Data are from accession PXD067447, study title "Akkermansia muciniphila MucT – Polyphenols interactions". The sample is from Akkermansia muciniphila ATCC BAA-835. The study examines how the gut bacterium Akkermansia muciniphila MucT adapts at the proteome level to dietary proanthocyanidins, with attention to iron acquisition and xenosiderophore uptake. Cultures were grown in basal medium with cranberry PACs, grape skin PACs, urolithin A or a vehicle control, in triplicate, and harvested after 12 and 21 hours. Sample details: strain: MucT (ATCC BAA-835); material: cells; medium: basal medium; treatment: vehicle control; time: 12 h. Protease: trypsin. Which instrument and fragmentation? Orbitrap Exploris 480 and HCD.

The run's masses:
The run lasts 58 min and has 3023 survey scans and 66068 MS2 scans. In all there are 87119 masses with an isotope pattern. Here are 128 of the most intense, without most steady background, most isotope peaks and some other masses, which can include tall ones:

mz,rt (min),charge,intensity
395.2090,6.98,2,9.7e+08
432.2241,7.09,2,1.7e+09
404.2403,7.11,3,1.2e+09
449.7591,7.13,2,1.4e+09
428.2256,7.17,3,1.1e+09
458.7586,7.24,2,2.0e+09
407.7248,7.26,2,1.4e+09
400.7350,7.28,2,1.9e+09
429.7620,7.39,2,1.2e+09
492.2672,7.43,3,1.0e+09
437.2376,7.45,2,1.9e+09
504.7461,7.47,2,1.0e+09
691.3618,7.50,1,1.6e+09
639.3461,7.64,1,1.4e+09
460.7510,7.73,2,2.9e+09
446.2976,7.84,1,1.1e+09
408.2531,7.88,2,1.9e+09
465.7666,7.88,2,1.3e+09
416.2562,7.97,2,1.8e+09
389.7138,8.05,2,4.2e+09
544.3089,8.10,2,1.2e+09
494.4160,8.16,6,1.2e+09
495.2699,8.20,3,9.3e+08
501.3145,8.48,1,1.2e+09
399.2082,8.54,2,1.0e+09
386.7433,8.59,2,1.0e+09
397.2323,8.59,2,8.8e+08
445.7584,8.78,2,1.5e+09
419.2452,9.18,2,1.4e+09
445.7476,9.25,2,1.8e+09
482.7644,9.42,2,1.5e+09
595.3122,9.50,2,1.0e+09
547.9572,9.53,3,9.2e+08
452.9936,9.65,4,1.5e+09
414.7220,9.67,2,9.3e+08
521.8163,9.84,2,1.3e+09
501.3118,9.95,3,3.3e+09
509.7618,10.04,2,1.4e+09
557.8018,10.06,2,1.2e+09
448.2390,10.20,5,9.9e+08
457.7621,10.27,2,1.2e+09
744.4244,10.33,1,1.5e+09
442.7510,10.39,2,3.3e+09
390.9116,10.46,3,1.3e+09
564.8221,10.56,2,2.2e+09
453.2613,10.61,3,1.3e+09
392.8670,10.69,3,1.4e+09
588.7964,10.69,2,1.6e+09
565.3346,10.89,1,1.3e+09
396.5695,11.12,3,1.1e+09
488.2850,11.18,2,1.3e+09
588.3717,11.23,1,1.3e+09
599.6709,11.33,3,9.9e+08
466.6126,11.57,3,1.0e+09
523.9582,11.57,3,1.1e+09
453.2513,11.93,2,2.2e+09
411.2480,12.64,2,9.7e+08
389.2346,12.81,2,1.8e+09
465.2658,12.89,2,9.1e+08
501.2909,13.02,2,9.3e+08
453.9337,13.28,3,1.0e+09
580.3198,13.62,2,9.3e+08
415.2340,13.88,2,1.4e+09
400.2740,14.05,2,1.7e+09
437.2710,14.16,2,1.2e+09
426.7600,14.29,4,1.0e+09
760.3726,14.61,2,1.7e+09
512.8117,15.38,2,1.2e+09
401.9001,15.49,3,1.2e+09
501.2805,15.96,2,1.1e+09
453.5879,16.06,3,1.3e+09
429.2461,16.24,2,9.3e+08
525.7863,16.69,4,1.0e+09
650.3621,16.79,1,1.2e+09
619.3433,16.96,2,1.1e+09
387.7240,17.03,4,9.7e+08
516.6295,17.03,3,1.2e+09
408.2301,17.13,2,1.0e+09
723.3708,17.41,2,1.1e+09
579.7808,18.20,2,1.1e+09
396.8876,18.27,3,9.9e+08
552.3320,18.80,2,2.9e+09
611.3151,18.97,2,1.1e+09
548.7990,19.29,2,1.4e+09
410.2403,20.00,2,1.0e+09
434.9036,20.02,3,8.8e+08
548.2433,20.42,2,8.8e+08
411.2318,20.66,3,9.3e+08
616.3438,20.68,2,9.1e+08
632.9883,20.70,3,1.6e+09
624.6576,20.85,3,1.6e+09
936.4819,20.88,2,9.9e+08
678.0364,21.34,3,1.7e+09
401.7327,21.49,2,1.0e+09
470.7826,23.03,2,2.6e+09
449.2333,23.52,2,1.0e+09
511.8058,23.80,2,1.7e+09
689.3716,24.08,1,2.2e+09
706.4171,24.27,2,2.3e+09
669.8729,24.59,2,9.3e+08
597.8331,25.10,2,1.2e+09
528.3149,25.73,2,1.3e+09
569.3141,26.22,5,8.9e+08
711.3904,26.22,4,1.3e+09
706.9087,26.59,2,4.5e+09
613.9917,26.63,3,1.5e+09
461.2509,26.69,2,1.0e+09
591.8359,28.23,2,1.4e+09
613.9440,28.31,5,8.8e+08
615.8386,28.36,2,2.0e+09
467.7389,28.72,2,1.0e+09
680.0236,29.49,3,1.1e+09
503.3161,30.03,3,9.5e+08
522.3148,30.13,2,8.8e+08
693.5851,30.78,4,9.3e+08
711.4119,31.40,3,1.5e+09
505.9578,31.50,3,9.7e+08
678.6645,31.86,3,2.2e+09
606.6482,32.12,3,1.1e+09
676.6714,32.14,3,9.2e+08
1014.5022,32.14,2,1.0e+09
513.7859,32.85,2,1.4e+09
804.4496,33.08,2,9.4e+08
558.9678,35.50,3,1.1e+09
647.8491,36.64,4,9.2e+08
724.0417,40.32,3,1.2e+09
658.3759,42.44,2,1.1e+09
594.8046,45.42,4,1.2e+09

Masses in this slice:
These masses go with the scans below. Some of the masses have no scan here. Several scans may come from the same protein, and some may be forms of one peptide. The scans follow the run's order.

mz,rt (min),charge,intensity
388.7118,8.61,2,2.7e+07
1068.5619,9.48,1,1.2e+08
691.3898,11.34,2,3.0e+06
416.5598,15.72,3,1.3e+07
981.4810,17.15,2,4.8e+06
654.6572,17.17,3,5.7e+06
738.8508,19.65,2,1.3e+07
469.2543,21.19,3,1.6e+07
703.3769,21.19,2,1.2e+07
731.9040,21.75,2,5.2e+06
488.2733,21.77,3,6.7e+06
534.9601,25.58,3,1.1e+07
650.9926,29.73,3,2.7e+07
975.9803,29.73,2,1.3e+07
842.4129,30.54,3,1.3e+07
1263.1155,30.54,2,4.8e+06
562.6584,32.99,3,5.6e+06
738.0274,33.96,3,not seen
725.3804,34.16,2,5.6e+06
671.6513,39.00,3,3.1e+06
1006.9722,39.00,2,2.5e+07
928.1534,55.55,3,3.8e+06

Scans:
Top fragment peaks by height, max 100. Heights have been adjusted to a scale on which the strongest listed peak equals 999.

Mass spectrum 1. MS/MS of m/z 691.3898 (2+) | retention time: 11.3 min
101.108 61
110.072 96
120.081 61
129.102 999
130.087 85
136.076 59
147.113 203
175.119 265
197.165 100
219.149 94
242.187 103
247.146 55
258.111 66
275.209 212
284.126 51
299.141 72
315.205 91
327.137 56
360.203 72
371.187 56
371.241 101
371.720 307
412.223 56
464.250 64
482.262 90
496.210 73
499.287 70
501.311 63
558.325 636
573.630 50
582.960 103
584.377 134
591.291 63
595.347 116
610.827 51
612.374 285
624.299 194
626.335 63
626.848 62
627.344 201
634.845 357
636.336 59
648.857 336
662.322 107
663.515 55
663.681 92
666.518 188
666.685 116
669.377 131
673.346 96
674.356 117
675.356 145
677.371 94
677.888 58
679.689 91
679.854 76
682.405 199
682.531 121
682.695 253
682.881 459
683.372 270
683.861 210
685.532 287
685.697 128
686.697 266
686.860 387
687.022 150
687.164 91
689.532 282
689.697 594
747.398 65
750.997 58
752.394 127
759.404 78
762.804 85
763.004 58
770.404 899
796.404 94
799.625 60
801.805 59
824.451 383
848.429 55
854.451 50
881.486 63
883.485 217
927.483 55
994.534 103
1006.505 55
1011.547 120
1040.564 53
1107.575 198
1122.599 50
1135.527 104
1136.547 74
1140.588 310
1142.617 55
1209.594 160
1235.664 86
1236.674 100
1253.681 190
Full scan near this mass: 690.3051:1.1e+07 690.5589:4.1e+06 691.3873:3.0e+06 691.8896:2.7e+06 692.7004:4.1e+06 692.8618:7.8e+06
Call: KLEQLPDGPEKK
Reliability: 99%
From: Alpha-2-macroglobulin domain protein (Amuc_1565, B2ULJ9)
Fragment annotation: 129.102 [y1-H2O]; 770.404 [y7]; 558.325 [y5]; 682.881 [precursor-NH3(2+)]; 824.451 [b7]; 1140.588 [y10]; 612.374 [b5]; 883.485 [y8]; 275.209 [y2]; 147.113 [y1]; 627.344 [y11(2+)]; 1107.575 [b10]; 624.299 [internal PDGPEK]; 1253.681 [y11]; 584.377 [a5]; 752.394 [y7-H2O]; 1011.547 [y9]; 595.347 [b5-NH3]; 242.187 [b2]; 994.534 [y9-NH3]; 1236.674 [b11 13C]; 673.346 [y6]; 482.262 [b4-NH3]; 1235.664 [b11]; 130.087 [y1-NH3]; 499.287 [b4]; 501.311 [y4]; 881.486 [b8]; 101.108 [a1]; 284.126 [internal GPE]; 1122.599 [y10-H2O]

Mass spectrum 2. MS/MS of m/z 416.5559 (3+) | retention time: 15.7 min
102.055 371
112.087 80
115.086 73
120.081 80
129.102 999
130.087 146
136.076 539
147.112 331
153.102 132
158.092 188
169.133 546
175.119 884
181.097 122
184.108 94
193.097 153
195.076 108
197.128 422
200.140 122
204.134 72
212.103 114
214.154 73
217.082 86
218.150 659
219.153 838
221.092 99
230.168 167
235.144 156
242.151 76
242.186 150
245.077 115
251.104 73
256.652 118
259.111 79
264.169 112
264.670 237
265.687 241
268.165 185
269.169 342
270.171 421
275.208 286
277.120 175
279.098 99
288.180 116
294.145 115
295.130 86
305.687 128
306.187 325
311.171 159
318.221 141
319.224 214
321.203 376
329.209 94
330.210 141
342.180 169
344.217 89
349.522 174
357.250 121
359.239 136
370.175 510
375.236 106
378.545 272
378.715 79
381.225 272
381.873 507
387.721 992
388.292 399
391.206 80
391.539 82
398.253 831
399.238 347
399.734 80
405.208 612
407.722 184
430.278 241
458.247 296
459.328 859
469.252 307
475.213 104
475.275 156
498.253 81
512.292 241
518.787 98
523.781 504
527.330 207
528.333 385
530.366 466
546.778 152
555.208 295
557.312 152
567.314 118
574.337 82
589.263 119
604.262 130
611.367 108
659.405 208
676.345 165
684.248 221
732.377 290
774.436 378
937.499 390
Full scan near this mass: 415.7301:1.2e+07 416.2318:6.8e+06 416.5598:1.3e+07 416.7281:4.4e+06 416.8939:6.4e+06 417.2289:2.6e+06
Call: NPVYDEAALKK
Reliability: 90%
From: Alpha-2-macroglobulin domain protein (Amuc_1565, B2ULJ9)
Fragment annotation: 129.102 [y1-H2O]; 387.721 [y7(2+)]; 459.328 [y4]; 136.076 [imm Y]; 530.366 [y5]; 388.292 [y3]; 937.499 [y8]; 774.436 [y7]; 321.203 [y6-H2O(2+)]; 102.055 [imm E]; 147.112 [y1]; 469.252 [y8(2+)]; 275.208 [y2]; 378.545 [y10(3+)]; 265.687 [y5(2+)]; 659.405 [y6]; 230.168 [y4(2+)]; 311.171 [b3]; 130.087 [y1-NH3]; 330.210 [y6(2+)]; 604.262 [internal PVYDE]; 589.263 [b5]; 567.314 [y10(2+)]; 294.145 [b3-NH3]; 212.103 [b2]; 195.076 [b2-NH3]; 518.787 [y9(2+)]; 184.108 [a2]; 378.715 [y7-H2O(2+)]

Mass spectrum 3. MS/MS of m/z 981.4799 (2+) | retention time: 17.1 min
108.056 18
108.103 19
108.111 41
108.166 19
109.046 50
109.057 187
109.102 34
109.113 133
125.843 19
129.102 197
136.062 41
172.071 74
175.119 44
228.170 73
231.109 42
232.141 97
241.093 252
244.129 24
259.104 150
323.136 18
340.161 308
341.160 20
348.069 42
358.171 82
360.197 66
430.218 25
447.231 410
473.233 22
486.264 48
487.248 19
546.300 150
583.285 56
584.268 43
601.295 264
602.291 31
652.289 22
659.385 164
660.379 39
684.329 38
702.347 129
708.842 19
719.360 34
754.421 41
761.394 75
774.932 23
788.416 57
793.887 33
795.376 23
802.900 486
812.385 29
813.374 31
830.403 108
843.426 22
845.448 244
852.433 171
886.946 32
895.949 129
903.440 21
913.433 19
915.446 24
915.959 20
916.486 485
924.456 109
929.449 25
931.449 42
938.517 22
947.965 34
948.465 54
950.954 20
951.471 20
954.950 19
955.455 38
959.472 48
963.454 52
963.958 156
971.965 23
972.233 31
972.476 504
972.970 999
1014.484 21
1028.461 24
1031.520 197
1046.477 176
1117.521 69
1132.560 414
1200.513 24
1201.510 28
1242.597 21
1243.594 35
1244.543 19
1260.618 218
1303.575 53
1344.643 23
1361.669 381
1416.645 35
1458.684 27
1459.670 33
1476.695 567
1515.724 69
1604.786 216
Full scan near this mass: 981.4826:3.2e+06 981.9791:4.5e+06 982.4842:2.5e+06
Call: NGSVKDTQTDAGELVSQGR
Reliability: 99%
From: Alpha-2-macroglobulin domain protein (Amuc_1565, B2ULJ9)
Fragment annotation: 972.970 [precursor-NH3(2+)]; 1476.695 [y14]; 972.476 [precursor-H2O(2+)]; 802.900 [y15(2+)]; 916.486 [y9]; 1132.560 [y11]; 447.231 [y4]; 1361.669 [y13]; 340.161 [b4-H2O]; 601.295 [b6]; 241.093 [b3-H2O]; 845.448 [y8]; 1260.618 [y12]; 1604.786 [y15]; 1031.520 [y10]; 1046.477 [b10]; 852.433 [y16(2+)]; 659.385 [y6]; 546.300 [y5]; 259.104 [b3]; 702.347 [b7]; 895.949 [y17(2+)]; 924.456 [y18(2+)]; 830.403 [b8]; 232.141 [y2]; 358.171 [b4]; 172.071 [b2]; 228.170 [internal VK]; 1117.521 [b11]; 1515.724 [b15]; 360.197 [y3]; 583.285 [b6-H2O]; 1303.575 [b13]; 486.264 [b5]; 175.119 [y1]; 584.268 [b6-NH3]; 931.449 [b9]; 231.109 [a3]; 684.329 [b7-H2O]; 1243.594 [y12-NH3]; 793.887 [y15-H2O(2+)]; 1459.670 [y14-NH3]; 886.946 [y17-H2O(2+)]; 813.374 [b8-NH3]; 812.385 [b8-H2O]; 1458.684 [y14-H2O]; 244.129 [internal KD]; 915.446 [y18-H2O(2+)]; 1028.461 [b10-H2O]; 1344.643 [y13-NH3]; 473.233 [internal KDTQ]; 843.426 [y16-H2O(2+)]; 652.289 [b13(2+)]; 1242.597 [y12-H2O]; 1014.484 [y10-NH3]; 708.842 [b14(2+)]; 913.433 [b9-H2O]

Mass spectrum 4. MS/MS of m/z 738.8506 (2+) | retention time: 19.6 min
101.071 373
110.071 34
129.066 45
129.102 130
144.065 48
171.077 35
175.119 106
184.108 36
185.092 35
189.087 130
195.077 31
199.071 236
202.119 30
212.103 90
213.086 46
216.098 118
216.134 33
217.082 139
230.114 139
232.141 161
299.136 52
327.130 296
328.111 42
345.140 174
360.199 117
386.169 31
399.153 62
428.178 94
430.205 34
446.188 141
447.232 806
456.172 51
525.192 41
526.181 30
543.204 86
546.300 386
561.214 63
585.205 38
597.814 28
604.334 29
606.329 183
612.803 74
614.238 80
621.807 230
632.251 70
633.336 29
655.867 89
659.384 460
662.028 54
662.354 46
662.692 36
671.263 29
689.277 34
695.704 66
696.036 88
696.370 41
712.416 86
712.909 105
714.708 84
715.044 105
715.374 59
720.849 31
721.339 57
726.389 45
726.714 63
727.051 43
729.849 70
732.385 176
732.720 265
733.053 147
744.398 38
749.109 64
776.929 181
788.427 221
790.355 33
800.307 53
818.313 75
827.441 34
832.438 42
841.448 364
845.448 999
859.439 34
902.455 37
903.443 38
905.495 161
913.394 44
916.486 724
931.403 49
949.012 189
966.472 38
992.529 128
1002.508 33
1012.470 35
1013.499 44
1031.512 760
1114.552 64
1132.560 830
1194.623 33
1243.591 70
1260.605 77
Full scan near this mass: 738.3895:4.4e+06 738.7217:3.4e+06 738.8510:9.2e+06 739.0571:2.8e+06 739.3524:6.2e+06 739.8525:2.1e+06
Against scan 3, this peptide measures about 485.26 Da lighter. The peaks in common include that scan's y3, y4, y5, y6, y8, y9, y10 and y11. Moved by the same mass: scan 3's b7 to 217.082 (b2 here), b8 to 345.140 (b3 here), b9 to 446.188 (b4 here), b10 to 561.214 (b5 here), b11 to 632.251 (b6 here).
Call: DTQTDAGELVSQGR
Reliability: 99%
From: Alpha-2-macroglobulin domain protein (Amuc_1565, B2ULJ9)
Fragment annotation: 845.448 [y8]; 1132.560 [y11]; 447.232 [y4]; 1031.512 [y10]; 916.486 [y9]; 659.384 [y6]; 546.300 [y5]; 101.071 [imm Q]; 327.130 [b3-H2O]; 199.071 [b2-H2O]; 621.807 [y12-H2O(2+)]; 788.427 [y7]; 345.140 [b3]; 232.141 [y2]; 446.188 [b4]; 217.082 [b2]; 189.087 [a2]; 216.098 [internal SQ]; 360.199 [y3]; 175.119 [y1]; 428.178 [b4-H2O]; 543.204 [b5-H2O]; 614.238 [b6-H2O]; 818.313 [b8]; 729.849 [precursor-H2O(2+)]; 632.251 [b6]; 1243.591 [y12-NH3]; 1114.552 [y11-H2O]; 561.214 [b5]; 800.307 [b8-H2O]; 931.403 [b9]; 1013.499 [y10-H2O]; 913.394 [b9-H2O]; 328.111 [b3-NH3]; 827.441 [y8-H2O]; 689.277 [b7]; 430.205 [y4-NH3]; 671.263 [b7-H2O]
Further peaks fit a co-eluting peptide: AGTSSKEELVPVRDGEQAALR, charge 3, m/z 738.39; its peaks: 129.066 [b2]; 230.114 [b3]; 744.398 [y7]; 790.355 [b8]; 903.443 [b9]; 1002.508 [b10]

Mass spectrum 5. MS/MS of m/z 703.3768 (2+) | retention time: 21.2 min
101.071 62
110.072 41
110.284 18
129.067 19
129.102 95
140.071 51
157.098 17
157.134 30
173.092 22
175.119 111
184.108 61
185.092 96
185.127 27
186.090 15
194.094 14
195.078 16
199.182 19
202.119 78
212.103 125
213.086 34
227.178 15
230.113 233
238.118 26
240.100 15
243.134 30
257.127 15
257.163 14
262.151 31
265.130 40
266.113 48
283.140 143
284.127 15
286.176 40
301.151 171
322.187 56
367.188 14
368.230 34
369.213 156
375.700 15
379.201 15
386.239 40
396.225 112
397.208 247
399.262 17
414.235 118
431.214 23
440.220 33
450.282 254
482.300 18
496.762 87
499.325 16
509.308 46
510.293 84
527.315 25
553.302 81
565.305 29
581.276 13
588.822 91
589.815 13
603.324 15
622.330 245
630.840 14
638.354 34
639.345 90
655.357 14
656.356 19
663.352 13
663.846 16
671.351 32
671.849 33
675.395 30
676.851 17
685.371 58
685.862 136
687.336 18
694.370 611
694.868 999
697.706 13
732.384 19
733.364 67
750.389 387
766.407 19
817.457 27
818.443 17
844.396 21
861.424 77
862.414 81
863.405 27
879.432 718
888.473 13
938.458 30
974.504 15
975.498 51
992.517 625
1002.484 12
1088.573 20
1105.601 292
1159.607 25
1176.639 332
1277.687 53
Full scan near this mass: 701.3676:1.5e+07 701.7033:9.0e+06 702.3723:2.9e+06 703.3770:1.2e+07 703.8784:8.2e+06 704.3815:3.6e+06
Call: QTALLEQGDKFR
Reliability: 99%
From: Alpha-2-macroglobulin domain protein (Amuc_1565, B2ULJ9)
Fragment annotation: 694.868 [precursor-NH3(2+)]; 879.432 [y7]; 992.517 [y8]; 694.370 [precursor-H2O(2+)]; 750.389 [y6]; 1176.639 [y10]; 1105.601 [y9]; 450.282 [y3]; 397.208 [b4-NH3]; 622.330 [y5]; 230.113 [b2]; 301.151 [b3]; 283.140 [b3-H2O]; 212.103 [b2-H2O]; 414.235 [b4]; 396.225 [b4-H2O]; 175.119 [y1]; 588.822 [y10(2+)]; 639.345 [y11(2+)]; 496.762 [y8(2+)]; 510.293 [b5-NH3]; 553.302 [y9(2+)]; 202.119 [a2]; 861.424 [y7-H2O]; 733.364 [y6-NH3]; 101.071 [a1]; 322.187 [y2]; 1277.687 [y11]; 975.498 [y8-NH3]; 509.308 [b5-H2O]; 286.176 [internal TAL]; 386.239 [a4]; 213.086 [b2-NH3]; 638.354 [b6-H2O]; 440.220 [y7(2+)]; 243.134 [internal LE]; 938.458 [b9-H2O]; 157.134 [internal AL-CO]; 565.305 [y4]; 185.127 [internal AL]; 527.315 [b5]; 1159.607 [y10-NH3]; 431.214 [y7-H2O(2+)]; 173.092 [internal TA]; 1088.573 [y9-NH3]; 656.356 [b6]; 732.384 [y6-H2O]; 766.407 [b7-H2O]; 399.262 [internal TALL]; 499.325 [a5]; 375.700 [y6(2+)]; 974.504 [y8-H2O]; 284.127 [b3-NH3]; 367.188 [y6-NH3(2+)]

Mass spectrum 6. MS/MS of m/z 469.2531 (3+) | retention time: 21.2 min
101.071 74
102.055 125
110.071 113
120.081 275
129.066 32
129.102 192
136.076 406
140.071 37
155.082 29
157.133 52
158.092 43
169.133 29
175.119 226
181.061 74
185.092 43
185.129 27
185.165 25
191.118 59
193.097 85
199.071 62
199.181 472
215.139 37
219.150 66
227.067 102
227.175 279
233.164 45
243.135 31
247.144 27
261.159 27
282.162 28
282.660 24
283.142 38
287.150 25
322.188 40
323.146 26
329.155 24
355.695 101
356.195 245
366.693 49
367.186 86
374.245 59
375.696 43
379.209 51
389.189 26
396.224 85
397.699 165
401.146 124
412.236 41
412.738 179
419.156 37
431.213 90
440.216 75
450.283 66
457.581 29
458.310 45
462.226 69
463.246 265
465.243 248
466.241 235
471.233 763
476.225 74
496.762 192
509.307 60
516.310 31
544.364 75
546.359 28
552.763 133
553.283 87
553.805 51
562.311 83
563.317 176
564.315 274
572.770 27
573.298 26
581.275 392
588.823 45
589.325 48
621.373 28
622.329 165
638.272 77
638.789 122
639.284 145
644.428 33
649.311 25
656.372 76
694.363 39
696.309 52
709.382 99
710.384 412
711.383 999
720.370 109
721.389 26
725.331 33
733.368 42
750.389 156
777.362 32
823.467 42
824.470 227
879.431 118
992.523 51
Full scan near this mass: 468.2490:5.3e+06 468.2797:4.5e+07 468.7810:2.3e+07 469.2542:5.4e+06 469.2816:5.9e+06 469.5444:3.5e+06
The same neutral mass as scan 5, in a different charge state and at about the same time. The peaks in common include scan 5's y5, y6, y6(2+), y7, y7(2+), y8, y8(2+) and y10(2+).
Call: QTALLEQGDKFR
Reliability: 99%
From: Alpha-2-macroglobulin domain protein (Amuc_1565, B2ULJ9)
Fragment annotation: 120.081 [imm F]; 463.246 [precursor-H2O(3+)]; 175.119 [y1]; 496.762 [y8(2+)]; 622.329 [y5]; 750.389 [y6]; 102.055 [imm E]; 879.431 [y7]; 431.213 [y7-H2O(2+)]; 367.186 [y6-NH3(2+)]; 396.224 [b4-H2O]; 440.216 [y7(2+)]; 101.071 [a1]; 450.283 [y3]; 509.307 [b5-H2O]; 992.523 [y8]; 366.693 [y6-H2O(2+)]; 589.325 [y10(2+) 13C]; 588.823 [y10(2+)]; 375.696 [y6(2+)]; 158.092 [y1-NH3]; 733.368 [y6-NH3]; 322.188 [y2]; 283.142 [b3-H2O]

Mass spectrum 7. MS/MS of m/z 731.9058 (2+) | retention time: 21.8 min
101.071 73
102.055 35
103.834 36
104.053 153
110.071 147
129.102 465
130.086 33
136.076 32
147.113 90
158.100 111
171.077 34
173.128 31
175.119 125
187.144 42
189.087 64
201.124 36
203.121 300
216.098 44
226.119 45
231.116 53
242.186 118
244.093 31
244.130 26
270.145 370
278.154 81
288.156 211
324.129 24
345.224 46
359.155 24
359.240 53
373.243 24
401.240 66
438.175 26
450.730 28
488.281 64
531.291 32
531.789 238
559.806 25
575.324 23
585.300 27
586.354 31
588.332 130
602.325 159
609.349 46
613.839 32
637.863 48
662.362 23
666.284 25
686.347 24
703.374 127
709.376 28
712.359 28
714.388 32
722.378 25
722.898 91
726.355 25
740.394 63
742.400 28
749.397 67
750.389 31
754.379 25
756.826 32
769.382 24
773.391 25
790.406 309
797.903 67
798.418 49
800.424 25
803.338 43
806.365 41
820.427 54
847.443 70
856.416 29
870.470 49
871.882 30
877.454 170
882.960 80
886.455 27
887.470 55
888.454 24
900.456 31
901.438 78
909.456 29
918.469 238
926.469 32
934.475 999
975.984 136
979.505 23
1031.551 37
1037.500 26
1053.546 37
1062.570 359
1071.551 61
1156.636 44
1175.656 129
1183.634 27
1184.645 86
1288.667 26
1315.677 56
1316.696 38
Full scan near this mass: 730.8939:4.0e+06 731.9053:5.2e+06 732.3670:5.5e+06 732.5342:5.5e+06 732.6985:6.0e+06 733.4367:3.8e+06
Call: STVLKGGAFAGEGIR
Reliability: 99%
From: Flavodoxin-like domain-containing protein (Amuc_1804, B2UN11)
Fragment annotation: 934.475 [y10]; 270.145 [b3-H2O]; 1062.570 [y11]; 531.789 [y11(2+)]; 288.156 [b3]; 877.454 [y9]; 602.325 [y6]; 588.332 [y12(2+)]; 1175.656 [y12]; 175.119 [y1]; 242.186 [internal LK]; 722.898 [precursor-H2O(2+)]; 749.397 [y7]; 401.240 [b4]; 189.087 [b2]; 820.427 [y8]; 637.863 [y13(2+)]; 345.224 [y3]; 201.124 [internal TV]; 102.055 [imm E]; 171.077 [b2-H2O]; 531.291 [y5]; 173.128 [internal TV-CO]; 244.093 [internal GEG]; 586.354 [b6]; 585.300 [y6-NH3]; 373.243 [a4]

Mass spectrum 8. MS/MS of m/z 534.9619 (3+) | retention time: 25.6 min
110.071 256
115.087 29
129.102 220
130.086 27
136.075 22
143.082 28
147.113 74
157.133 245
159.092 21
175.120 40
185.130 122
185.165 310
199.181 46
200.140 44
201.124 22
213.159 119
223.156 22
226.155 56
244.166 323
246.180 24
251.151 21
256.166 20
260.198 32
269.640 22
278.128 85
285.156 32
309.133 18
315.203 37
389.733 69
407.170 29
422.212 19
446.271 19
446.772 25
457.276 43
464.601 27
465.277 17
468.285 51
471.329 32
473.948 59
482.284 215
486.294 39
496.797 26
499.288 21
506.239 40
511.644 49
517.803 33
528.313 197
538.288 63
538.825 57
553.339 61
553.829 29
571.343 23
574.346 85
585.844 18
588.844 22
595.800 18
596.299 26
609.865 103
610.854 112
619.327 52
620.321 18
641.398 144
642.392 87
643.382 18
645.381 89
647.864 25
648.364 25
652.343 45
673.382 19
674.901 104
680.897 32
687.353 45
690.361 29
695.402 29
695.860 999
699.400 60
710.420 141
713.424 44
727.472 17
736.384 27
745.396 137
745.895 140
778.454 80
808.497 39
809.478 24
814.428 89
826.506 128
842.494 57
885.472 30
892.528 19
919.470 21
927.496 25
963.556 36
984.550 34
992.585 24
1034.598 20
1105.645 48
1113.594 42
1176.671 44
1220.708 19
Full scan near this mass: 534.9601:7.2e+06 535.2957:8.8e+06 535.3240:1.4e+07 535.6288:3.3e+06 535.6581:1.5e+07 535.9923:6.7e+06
Call: LVSLDRQTALVECR
Reliability: 99%
From: Alpha-2-macroglobulin domain protein (Amuc_1565, B2ULJ9)
Fragment annotation: 695.860 [y12(2+)]; 185.165 [a2]; 745.895 [y13(2+) 13C]; 745.396 [y13(2+)]; 213.159 [b2]; 278.128 [y2]; 538.288 [y9(2+)]; 619.327 [y5]; 652.343 [y11(2+)]; 687.353 [y12-NH3(2+)]; 175.120 [y1]; 506.239 [y4]; 984.550 [b9]; 690.361 [y6]; 407.170 [y3]; 736.384 [y13-H2O(2+)]; 596.299 [y10(2+) 13C]; 919.470 [y8]; 595.800 [y10(2+)]
Further peaks fit a co-eluting peptide: ALAKDLTLHIAAAAPK, charge 3, m/z 535.32; its peaks: 147.113 [y1]; 185.130 [b2]; 244.166 [y2]; 256.166 [b3]; 315.203 [y3]; 457.276 [y5]; 499.288 [b5]; 528.313 [y6]; 641.398 [y7]; 713.424 [b7]; 778.454 [y8]; 826.506 [b8]; 992.585 [y10]; 1220.708 [y12]

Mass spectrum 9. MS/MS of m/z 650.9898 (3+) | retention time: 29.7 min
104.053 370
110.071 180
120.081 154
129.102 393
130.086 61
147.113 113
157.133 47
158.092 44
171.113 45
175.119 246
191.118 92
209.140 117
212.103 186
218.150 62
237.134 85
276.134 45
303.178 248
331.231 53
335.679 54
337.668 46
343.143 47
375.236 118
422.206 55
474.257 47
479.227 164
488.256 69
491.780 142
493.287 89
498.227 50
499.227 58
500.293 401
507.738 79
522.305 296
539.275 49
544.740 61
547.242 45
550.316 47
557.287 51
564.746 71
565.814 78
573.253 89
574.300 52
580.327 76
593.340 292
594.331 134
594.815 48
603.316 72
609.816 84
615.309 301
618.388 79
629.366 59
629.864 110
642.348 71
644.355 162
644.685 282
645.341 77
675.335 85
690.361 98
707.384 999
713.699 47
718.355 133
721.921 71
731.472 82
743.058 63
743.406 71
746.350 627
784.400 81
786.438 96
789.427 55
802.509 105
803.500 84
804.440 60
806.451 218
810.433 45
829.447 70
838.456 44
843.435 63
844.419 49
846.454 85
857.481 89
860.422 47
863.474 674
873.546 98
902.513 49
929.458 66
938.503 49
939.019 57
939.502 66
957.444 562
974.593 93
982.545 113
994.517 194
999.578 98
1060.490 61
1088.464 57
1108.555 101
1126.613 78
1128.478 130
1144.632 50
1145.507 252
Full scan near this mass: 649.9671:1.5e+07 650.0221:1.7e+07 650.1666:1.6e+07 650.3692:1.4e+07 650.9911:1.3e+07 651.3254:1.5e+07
Call: LTREDMPNMGVNAFTVR
Reliability: 99%
From: Alpha-2-macroglobulin domain protein (Amuc_1565, B2ULJ9)
Fragment annotation: 707.384 [y6]; 863.474 [y8]; 746.350 [b6]; 957.444 [b8]; 104.053 [imm M]; 615.309 [b5]; 522.305 [y4]; 593.340 [y5]; 1145.507 [b10]; 175.119 [y1]; 806.451 [y7]; 994.517 [y9]; 212.103 [internal PN]; 479.227 [b8(2+)]; 120.081 [imm F]; 718.355 [a6]; 1128.478 [b10-NH3]; 375.236 [y3]; 1108.555 [y10]; 690.361 [y6-NH3]; 573.253 [b10(2+)]; 846.454 [y8-NH3]; 564.746 [b10-NH3(2+)]; 789.427 [y7-NH3]; 422.206 [b7(2+)]; 343.143 [internal MPN]; 158.092 [y1-NH3]

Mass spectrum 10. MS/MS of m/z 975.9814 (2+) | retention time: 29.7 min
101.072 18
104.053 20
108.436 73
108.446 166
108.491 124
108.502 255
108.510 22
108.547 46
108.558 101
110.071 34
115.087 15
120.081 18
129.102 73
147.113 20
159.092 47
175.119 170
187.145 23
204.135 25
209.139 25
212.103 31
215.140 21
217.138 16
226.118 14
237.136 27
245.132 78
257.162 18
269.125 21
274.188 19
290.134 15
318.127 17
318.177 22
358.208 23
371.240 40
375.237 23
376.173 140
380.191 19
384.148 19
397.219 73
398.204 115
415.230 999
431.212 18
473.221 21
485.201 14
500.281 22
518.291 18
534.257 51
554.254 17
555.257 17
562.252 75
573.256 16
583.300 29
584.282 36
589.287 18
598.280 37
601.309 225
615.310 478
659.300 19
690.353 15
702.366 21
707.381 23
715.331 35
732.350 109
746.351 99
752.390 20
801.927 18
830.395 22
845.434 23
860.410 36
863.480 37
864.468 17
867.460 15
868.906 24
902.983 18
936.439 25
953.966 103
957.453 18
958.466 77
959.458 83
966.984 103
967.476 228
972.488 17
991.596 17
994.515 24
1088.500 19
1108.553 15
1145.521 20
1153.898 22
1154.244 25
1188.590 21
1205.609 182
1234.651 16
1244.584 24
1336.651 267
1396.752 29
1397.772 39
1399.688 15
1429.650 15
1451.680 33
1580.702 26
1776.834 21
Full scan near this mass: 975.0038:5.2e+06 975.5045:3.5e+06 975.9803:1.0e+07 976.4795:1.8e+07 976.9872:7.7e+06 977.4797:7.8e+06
The same neutral mass as scan 9, at another charge and at about the same time. The peaks in common include that scan's b10, b10(2+), y1, y3, y6, y8, y9 and y10.
Call: LTREDMPNMGVNAFTVR
Reliability: 99%
From: Alpha-2-macroglobulin domain protein (Amuc_1565, B2ULJ9)
Fragment annotation: 615.310 [b5]; 1336.651 [y12]; 967.476 [precursor-NH3(2+)]; 1205.609 [y11]; 175.119 [y1]; 966.984 [precursor-H2O(2+)]; 746.351 [b6]; 371.240 [b3]; 863.480 [y8]; 598.280 [b5-NH3]; 860.410 [y15-NH3(2+)]; 715.331 [b13(2+)]; 1451.680 [y13]; 1580.702 [y14]; 1244.584 [b11]; 868.906 [y15(2+)]; 994.515 [y9]; 187.145 [a2]; 707.381 [y6]; 358.208 [y3-NH3]; 375.237 [y3]; 500.281 [b4]; 830.395 [b15-H2O(2+)]; 1776.834 [b16]; 1188.590 [y11-NH3]; 215.140 [b2]; 104.053 [imm M]; 1145.521 [b10]; 274.188 [y2]; 1088.500 [b9]; 957.453 [b8]; 257.162 [y2-NH3]; 120.081 [imm F]; 573.256 [b10(2+)]; 690.353 [y6-NH3]; 1108.553 [y10]; 1429.650 [b13]

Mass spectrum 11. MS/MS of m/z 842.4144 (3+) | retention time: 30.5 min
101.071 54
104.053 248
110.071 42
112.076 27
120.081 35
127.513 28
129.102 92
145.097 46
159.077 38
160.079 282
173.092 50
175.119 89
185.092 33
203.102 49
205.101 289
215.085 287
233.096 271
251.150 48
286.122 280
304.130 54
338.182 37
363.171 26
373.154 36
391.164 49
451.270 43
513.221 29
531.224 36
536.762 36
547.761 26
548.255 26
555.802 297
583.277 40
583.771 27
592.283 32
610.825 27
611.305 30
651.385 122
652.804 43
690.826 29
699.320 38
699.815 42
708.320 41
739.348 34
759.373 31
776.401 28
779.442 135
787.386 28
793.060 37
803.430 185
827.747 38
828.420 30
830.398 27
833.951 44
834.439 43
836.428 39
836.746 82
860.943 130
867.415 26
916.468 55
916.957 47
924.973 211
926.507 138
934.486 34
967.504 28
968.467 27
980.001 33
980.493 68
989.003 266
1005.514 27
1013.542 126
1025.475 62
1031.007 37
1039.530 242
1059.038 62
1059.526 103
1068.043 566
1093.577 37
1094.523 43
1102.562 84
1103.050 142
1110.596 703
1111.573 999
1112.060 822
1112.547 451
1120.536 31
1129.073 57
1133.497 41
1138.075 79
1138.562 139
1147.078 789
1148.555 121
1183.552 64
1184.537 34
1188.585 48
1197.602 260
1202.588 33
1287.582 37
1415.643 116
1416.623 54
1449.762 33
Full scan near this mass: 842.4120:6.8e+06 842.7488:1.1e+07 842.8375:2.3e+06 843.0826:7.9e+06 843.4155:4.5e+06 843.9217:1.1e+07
Call: MTASGTQQDRGPGQPSFQSLLYR
Reliability: 99%
From: Alpha-2-macroglobulin domain protein (Amuc_1565, B2ULJ9)
Fragment annotation: 1111.573 [y20(2+)]; 1147.078 [y21(2+)]; 1110.596 [y9]; 1068.043 [y19(2+)]; 555.802 [y9(2+)]; 205.101 [a2]; 215.085 [b2-H2O]; 286.122 [b3-H2O]; 233.096 [b2]; 989.003 [y17(2+)]; 1197.602 [y22(2+)]; 104.053 [imm M]; 1039.530 [y18(2+)]; 924.973 [y16(2+)]; 803.430 [y14(2+)]; 1103.050 [y20-NH3(2+)]; 1138.562 [y21-NH3(2+)]; 926.507 [y7]; 779.442 [y6]; 860.943 [y15(2+)]; 1013.542 [y8]; 651.385 [y5]; 1415.643 [b14]; 1059.526 [y19-NH3(2+)]; 175.119 [y1]; 1102.562 [y20-H2O(2+)]; 836.746 [precursor-NH3(3+)]; 1138.075 [y21-H2O(2+)]; 980.493 [y17-NH3(2+)]; 1059.038 [y19-H2O(2+)]; 916.468 [y16-NH3(2+)]; 101.071 [imm Q]; 304.130 [b3]; 173.092 [internal TA]; 391.164 [b4]; 1188.585 [y22-H2O(2+)]; 145.097 [internal TA-CO]; 1094.523 [b21(2+)]; 451.270 [y3]; 699.815 [b14-NH3(2+)]; 708.320 [b14(2+)]; 1133.497 [b11]; 699.320 [b14-H2O(2+)]; 159.077 [internal AS]; 1093.577 [y9-NH3]; 1031.007 [y18-NH3(2+)]; 338.182 [y2]; 1287.582 [b13]; 373.154 [b4-H2O]; 531.224 [b6-H2O]; 120.081 [imm F]; 980.001 [y17-H2O(2+)]; 185.092 [internal PS]; 1449.762 [y13]; 611.305 [y10-NH3(2+)]; 610.825 [y10-H2O(2+)]; 363.171 [a4]

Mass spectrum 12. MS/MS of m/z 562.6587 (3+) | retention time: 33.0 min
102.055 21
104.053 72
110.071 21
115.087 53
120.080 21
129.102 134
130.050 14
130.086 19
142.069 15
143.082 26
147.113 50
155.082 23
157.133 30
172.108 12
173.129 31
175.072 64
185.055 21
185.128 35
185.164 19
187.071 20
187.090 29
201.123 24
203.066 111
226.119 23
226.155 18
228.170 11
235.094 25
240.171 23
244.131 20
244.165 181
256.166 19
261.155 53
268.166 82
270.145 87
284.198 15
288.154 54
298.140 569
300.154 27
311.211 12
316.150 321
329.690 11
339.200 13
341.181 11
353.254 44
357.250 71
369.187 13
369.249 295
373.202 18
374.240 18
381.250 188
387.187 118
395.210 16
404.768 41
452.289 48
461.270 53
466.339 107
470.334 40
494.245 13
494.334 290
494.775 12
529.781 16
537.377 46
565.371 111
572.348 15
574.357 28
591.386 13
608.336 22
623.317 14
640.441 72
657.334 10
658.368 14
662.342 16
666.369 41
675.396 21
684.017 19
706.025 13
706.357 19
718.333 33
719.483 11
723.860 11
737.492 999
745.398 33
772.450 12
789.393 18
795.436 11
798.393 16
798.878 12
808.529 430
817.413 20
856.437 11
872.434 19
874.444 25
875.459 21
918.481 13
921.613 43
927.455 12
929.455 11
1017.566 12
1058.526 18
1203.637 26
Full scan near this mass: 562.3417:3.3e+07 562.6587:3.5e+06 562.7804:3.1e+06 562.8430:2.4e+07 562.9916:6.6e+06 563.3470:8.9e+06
Call: AALVKWVNETISINK
Reliability: 90%
From: Flavodoxin-like domain-containing protein (Amuc_1804, B2UN11)
Fragment annotation: 129.102 [y1-H2O]; 461.270 [y4]; 115.087 [a2]; 261.155 [y2]; 147.113 [y1]; 666.369 [y11(2+)]; 574.357 [y5]; 143.082 [b2]; 1203.637 [y10]; 102.055 [imm E]; 675.396 [y6]; 244.131 [y2-NH3]; 130.086 [y1-NH3]; 256.166 [b3]; 374.240 [y3]; 658.368 [y6-NH3]; 918.481 [y8]; 1017.566 [y9]; 772.450 [y13(2+)]; 228.170 [a3]; 329.690 [y6-NH3(2+)]

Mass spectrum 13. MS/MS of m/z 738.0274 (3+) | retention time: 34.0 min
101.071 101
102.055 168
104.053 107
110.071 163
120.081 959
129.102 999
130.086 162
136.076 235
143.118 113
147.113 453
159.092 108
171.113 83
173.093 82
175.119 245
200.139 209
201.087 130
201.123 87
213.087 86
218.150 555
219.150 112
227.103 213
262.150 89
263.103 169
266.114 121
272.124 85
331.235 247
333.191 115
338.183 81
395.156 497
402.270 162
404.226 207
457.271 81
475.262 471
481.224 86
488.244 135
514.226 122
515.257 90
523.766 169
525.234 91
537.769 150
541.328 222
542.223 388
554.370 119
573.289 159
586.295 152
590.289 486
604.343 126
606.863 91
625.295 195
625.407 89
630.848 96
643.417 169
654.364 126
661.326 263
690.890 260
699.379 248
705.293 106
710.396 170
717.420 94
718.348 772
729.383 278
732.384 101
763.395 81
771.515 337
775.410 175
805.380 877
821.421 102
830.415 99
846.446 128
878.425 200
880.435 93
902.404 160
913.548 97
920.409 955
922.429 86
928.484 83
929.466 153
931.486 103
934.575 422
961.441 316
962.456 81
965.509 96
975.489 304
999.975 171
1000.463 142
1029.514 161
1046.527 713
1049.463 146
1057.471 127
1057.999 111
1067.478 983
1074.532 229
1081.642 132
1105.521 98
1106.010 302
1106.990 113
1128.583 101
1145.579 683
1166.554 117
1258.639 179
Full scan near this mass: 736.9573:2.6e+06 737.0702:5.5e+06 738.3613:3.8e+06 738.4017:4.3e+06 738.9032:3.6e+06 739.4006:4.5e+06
Call: AKGTVNGFAEAVFDSGADAAASR
Reliability: 99%
From: Alpha-2-macroglobulin domain protein (Amuc_1565, B2ULJ9)
Fragment annotation: 1067.478 [y11]; 120.081 [b3-H2O(2+)]; 920.409 [y10]; 805.380 [y9]; 718.348 [y8]; 1046.527 [b11]; 590.289 [y6]; 475.262 [y5]; 975.489 [b10]; 661.326 [y7]; 175.119 [y1]; 200.139 [b2]; 404.226 [y4]; 775.410 [b8]; 523.766 [b11(2+)]; 263.103 [internal FD]; 102.055 [imm E]; 902.404 [y10-H2O]; 1049.463 [y11-H2O]; 488.244 [b10(2+)]; 201.087 [internal AE]; 846.446 [b9]; 1166.554 [y12]; 333.191 [y3]; 143.118 [internal AV-CO]; 525.234 [y11-H2O(2+)]; 515.257 [b11-NH3(2+)]; 262.150 [y2]; 201.123 [internal TV]; 272.124 [internal AEA]; 171.113 [internal AV]; 173.093 [internal AE-CO]

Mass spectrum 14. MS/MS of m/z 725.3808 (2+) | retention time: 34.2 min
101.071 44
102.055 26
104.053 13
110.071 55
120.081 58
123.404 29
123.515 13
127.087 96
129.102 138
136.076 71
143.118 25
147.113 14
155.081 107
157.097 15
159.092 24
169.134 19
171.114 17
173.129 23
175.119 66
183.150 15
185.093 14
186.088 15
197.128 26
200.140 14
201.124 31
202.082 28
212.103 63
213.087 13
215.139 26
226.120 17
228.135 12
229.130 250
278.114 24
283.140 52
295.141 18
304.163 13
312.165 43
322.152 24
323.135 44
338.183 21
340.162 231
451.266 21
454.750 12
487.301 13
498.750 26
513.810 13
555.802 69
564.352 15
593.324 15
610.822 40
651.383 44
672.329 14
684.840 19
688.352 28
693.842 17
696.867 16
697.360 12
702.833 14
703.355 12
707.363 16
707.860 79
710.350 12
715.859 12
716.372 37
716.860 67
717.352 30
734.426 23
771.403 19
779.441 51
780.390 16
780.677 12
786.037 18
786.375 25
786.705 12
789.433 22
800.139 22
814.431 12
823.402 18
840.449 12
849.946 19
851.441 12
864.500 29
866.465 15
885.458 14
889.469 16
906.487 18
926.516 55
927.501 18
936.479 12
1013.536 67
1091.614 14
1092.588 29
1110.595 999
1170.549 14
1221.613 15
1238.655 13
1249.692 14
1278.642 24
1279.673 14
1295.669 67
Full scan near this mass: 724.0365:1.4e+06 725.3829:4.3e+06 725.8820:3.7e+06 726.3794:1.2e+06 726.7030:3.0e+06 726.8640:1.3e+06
Against scan 11, this peptide measures about 1075.47 Da lighter. Recurring here: that scan's y2, y3, y5, y6, y7, y8, y9 and y9(2+). Moved by the same mass: scan 11's b13 to 212.103 (b3 here), b14 to 340.162 (b4 here).
Call: GPGQPSFQSLLYR
Reliability: 99%
From: Alpha-2-macroglobulin domain protein (Amuc_1565, B2ULJ9)
Fragment annotation: 1110.595 [y9]; 340.162 [b4]; 155.081 [b2]; 127.087 [a2]; 136.076 [imm Y]; 555.802 [y9(2+)]; 716.860 [precursor-NH3(2+)]; 1295.669 [y11]; 1013.536 [y8]; 175.119 [y1]; 212.103 [b3]; 120.081 [imm F]; 926.516 [y7]; 283.140 [internal PGQ]; 779.441 [y6]; 651.383 [y5]; 101.071 [imm Q]; 323.135 [b4-NH3]; 312.165 [a4]; 610.822 [y10-H2O(2+)]; 716.372 [precursor-H2O(2+)]; 201.124 [internal SL]; 1092.588 [y9-H2O]; 688.352 [y12-NH3(2+)]; 1278.642 [y11-NH3]; 322.152 [b4-H2O]; 173.129 [internal SL-CO]; 451.266 [y3]; 338.183 [y2]; 226.120 [internal QP]; 696.867 [y12(2+)]; 157.097 [internal PS-CO]; 564.352 [y4]; 186.088 [internal GQ]; 185.093 [internal PS]; 1238.655 [y10]; 454.750 [y7-H2O(2+)]

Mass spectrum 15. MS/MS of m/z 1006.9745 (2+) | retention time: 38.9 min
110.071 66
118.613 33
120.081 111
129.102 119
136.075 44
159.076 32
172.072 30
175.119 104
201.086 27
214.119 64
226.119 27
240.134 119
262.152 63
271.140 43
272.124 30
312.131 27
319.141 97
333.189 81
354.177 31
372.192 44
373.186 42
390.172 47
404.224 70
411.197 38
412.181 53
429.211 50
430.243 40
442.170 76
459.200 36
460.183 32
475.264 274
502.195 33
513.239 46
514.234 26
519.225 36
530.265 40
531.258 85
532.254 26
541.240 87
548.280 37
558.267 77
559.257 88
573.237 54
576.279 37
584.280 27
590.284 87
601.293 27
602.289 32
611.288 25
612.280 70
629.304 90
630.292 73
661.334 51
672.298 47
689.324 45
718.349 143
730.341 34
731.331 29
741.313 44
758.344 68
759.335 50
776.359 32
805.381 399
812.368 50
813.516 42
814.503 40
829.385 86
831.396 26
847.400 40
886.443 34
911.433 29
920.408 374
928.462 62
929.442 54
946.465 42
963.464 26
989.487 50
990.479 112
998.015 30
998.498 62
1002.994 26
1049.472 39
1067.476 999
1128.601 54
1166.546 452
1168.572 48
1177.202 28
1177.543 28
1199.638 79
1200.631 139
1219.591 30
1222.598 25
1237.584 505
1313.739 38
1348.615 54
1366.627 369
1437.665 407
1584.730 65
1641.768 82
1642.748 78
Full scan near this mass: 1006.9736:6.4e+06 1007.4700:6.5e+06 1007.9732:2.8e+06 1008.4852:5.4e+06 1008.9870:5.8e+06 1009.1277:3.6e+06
Compared with scan 13, this peptide measures about 199.13 Da lighter. Shared peaks include that scan's y4, y5, y7, y8, y9, y10, y11 and y12. Moved by the same mass: that scan's b8 to 576.279 (b6 here), b10 to 776.359 (b8 here), b11 to 847.400 (b9 here).
Call: GTVNGFAEAVFDSGADAAASR
Reliability: 99%
From: Alpha-2-macroglobulin domain protein (Amuc_1565, B2ULJ9)
Fragment annotation: 1067.476 [y11]; 1237.584 [y13]; 1166.546 [y12]; 1437.665 [y15]; 805.381 [y9]; 920.408 [y10]; 1366.627 [y14]; 475.264 [y5]; 718.349 [y8]; 240.134 [b3-H2O]; 120.081 [imm F]; 175.119 [y1]; 319.141 [internal NGF]; 629.304 [b7-H2O]; 559.257 [b6-NH3]; 829.385 [b9-H2O]; 1641.768 [y17]; 333.189 [y3]; 558.267 [b6-H2O]; 630.292 [b7-NH3]; 404.224 [y4]; 758.344 [b8-H2O]; 1584.730 [y16]; 214.119 [internal VN]; 262.152 [y2]; 928.462 [b10-H2O]; 929.442 [b10-NH3]; 1348.615 [y14-H2O]; 412.181 [b5-NH3]; 661.334 [y7]; 759.335 [b8-NH3]; 429.211 [b5]; 812.368 [y17-H2O(2+)]; 372.192 [b4]; 271.140 [internal VNG]; 946.465 [b10]; 847.400 [b9]; 1049.472 [y11-H2O]; 411.197 [b5-H2O]; 548.280 [a6]; 576.279 [b6]; 776.359 [b8]; 159.076 [b2]; 354.177 [b4-H2O]; 172.072 [internal NG]; 272.124 [internal AEA]; 201.086 [internal AE]

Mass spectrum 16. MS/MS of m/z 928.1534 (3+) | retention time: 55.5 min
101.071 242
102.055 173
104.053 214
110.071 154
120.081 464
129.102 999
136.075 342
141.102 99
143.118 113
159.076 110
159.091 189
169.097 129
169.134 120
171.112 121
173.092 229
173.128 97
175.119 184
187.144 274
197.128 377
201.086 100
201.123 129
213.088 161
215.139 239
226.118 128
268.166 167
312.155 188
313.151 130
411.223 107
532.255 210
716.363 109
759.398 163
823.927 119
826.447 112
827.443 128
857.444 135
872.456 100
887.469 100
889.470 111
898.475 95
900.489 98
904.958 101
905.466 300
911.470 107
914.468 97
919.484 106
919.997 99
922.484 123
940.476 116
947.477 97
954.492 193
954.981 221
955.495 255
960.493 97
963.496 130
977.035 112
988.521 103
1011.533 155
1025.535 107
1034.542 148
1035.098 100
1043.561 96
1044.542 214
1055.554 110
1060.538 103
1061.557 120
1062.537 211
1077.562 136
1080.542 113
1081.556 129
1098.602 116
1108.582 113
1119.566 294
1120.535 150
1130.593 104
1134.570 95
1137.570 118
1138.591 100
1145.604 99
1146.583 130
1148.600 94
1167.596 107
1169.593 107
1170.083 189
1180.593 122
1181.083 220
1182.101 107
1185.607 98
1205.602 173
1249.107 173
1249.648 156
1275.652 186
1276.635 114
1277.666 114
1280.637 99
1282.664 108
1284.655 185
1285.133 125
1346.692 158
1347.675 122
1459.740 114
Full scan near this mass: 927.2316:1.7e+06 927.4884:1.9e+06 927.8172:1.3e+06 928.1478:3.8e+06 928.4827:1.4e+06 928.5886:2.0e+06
Call: LTASATDTLVYSVLAECGVKNLPMER selected as M+1
Reliability: 90%
From: Alpha-2-macroglobulin domain protein (Amuc_1565, B2ULJ9)
Fragment annotation: 197.128 [b2-H2O]; 136.075 [imm Y]; 905.466 [y16(2+) 13C]; 187.144 [a2]; 215.139 [b2]; 104.053 [imm M]; 532.255 [y4]; 954.492 [y17(2+)]; 175.119 [y1]; 102.055 [imm E]; 1205.602 [b12-H2O]; 268.166 [b3-H2O]; 1146.583 [y10]; 1061.557 [y19(2+)]; 1459.740 [y13]; 1169.593 [y21(2+)]; 1060.538 [b21-NH3(2+)]; 904.958 [y16(2+)]; 887.469 [y7]; 1043.561 [y9]

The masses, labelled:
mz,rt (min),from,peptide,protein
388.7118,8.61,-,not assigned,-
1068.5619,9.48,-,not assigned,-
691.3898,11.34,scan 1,KLEQLPDGPEKK,Alpha-2-macroglobulin domain protein (B2ULJ9)
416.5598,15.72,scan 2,NPVYDEAALKK,Alpha-2-macroglobulin domain protein (B2ULJ9)
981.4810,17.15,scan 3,NGSVKDTQTDAGELVSQGR,Alpha-2-macroglobulin domain protein (B2ULJ9)
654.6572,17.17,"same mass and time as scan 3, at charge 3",NGSVKDTQTDAGELVSQGR,Alpha-2-macroglobulin domain protein (B2ULJ9)
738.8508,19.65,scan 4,DTQTDAGELVSQGR,Alpha-2-macroglobulin domain protein (B2ULJ9)
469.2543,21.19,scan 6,QTALLEQGDKFR,Alpha-2-macroglobulin domain protein (B2ULJ9)
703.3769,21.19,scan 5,QTALLEQGDKFR,Alpha-2-macroglobulin domain protein (B2ULJ9)
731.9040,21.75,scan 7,STVLKGGAFAGEGIR,Flavodoxin-like domain-containing protein (B2UN11)
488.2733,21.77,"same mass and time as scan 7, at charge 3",STVLKGGAFAGEGIR,Flavodoxin-like domain-containing protein (B2UN11)
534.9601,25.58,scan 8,LVSLDRQTALVECR,Alpha-2-macroglobulin domain protein (B2ULJ9)
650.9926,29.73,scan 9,LTREDMPNMGVNAFTVR,Alpha-2-macroglobulin domain protein (B2ULJ9)
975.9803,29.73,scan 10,LTREDMPNMGVNAFTVR,Alpha-2-macroglobulin domain protein (B2ULJ9)
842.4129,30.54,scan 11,MTASGTQQDRGPGQPSFQSLLYR,Alpha-2-macroglobulin domain protein (B2ULJ9)
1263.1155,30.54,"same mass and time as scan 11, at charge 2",MTASGTQQDRGPGQPSFQSLLYR,Alpha-2-macroglobulin domain protein (B2ULJ9)
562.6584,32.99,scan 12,AALVKWVNETISINK,Flavodoxin-like domain-containing protein (B2UN11)
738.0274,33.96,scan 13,AKGTVNGFAEAVFDSGADAAASR,Alpha-2-macroglobulin domain protein (B2ULJ9)
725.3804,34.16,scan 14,GPGQPSFQSLLYR,Alpha-2-macroglobulin domain protein (B2ULJ9)
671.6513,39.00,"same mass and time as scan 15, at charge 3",GTVNGFAEAVFDSGADAAASR,Alpha-2-macroglobulin domain protein (B2ULJ9)
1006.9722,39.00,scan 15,GTVNGFAEAVFDSGADAAASR,Alpha-2-macroglobulin domain protein (B2ULJ9)
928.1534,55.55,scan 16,LTASATDTLVYSVLAECGVKNLPMER selected as M+1,Alpha-2-macroglobulin domain protein (B2ULJ9)

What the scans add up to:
- Scans 1, 2, 3, 4, 5, 6, 8, 9, 10, 11, 13, 14, 15 and 16: 12 peptides of Alpha-2-macroglobulin domain protein (Amuc_1565, B2ULJ9). These scans cover residues 1093-1123, 1218-1240, 1249-1271, 1612-1622, 1690-1713, 1724-1749 and 1972-1990 of its 2125 residues.
- Scans 7 and 12: 2 peptides of Flavodoxin-like domain-containing protein (Amuc_1804, B2UN11). These scans cover residues 146-160 and 164-178 of its 178 residues.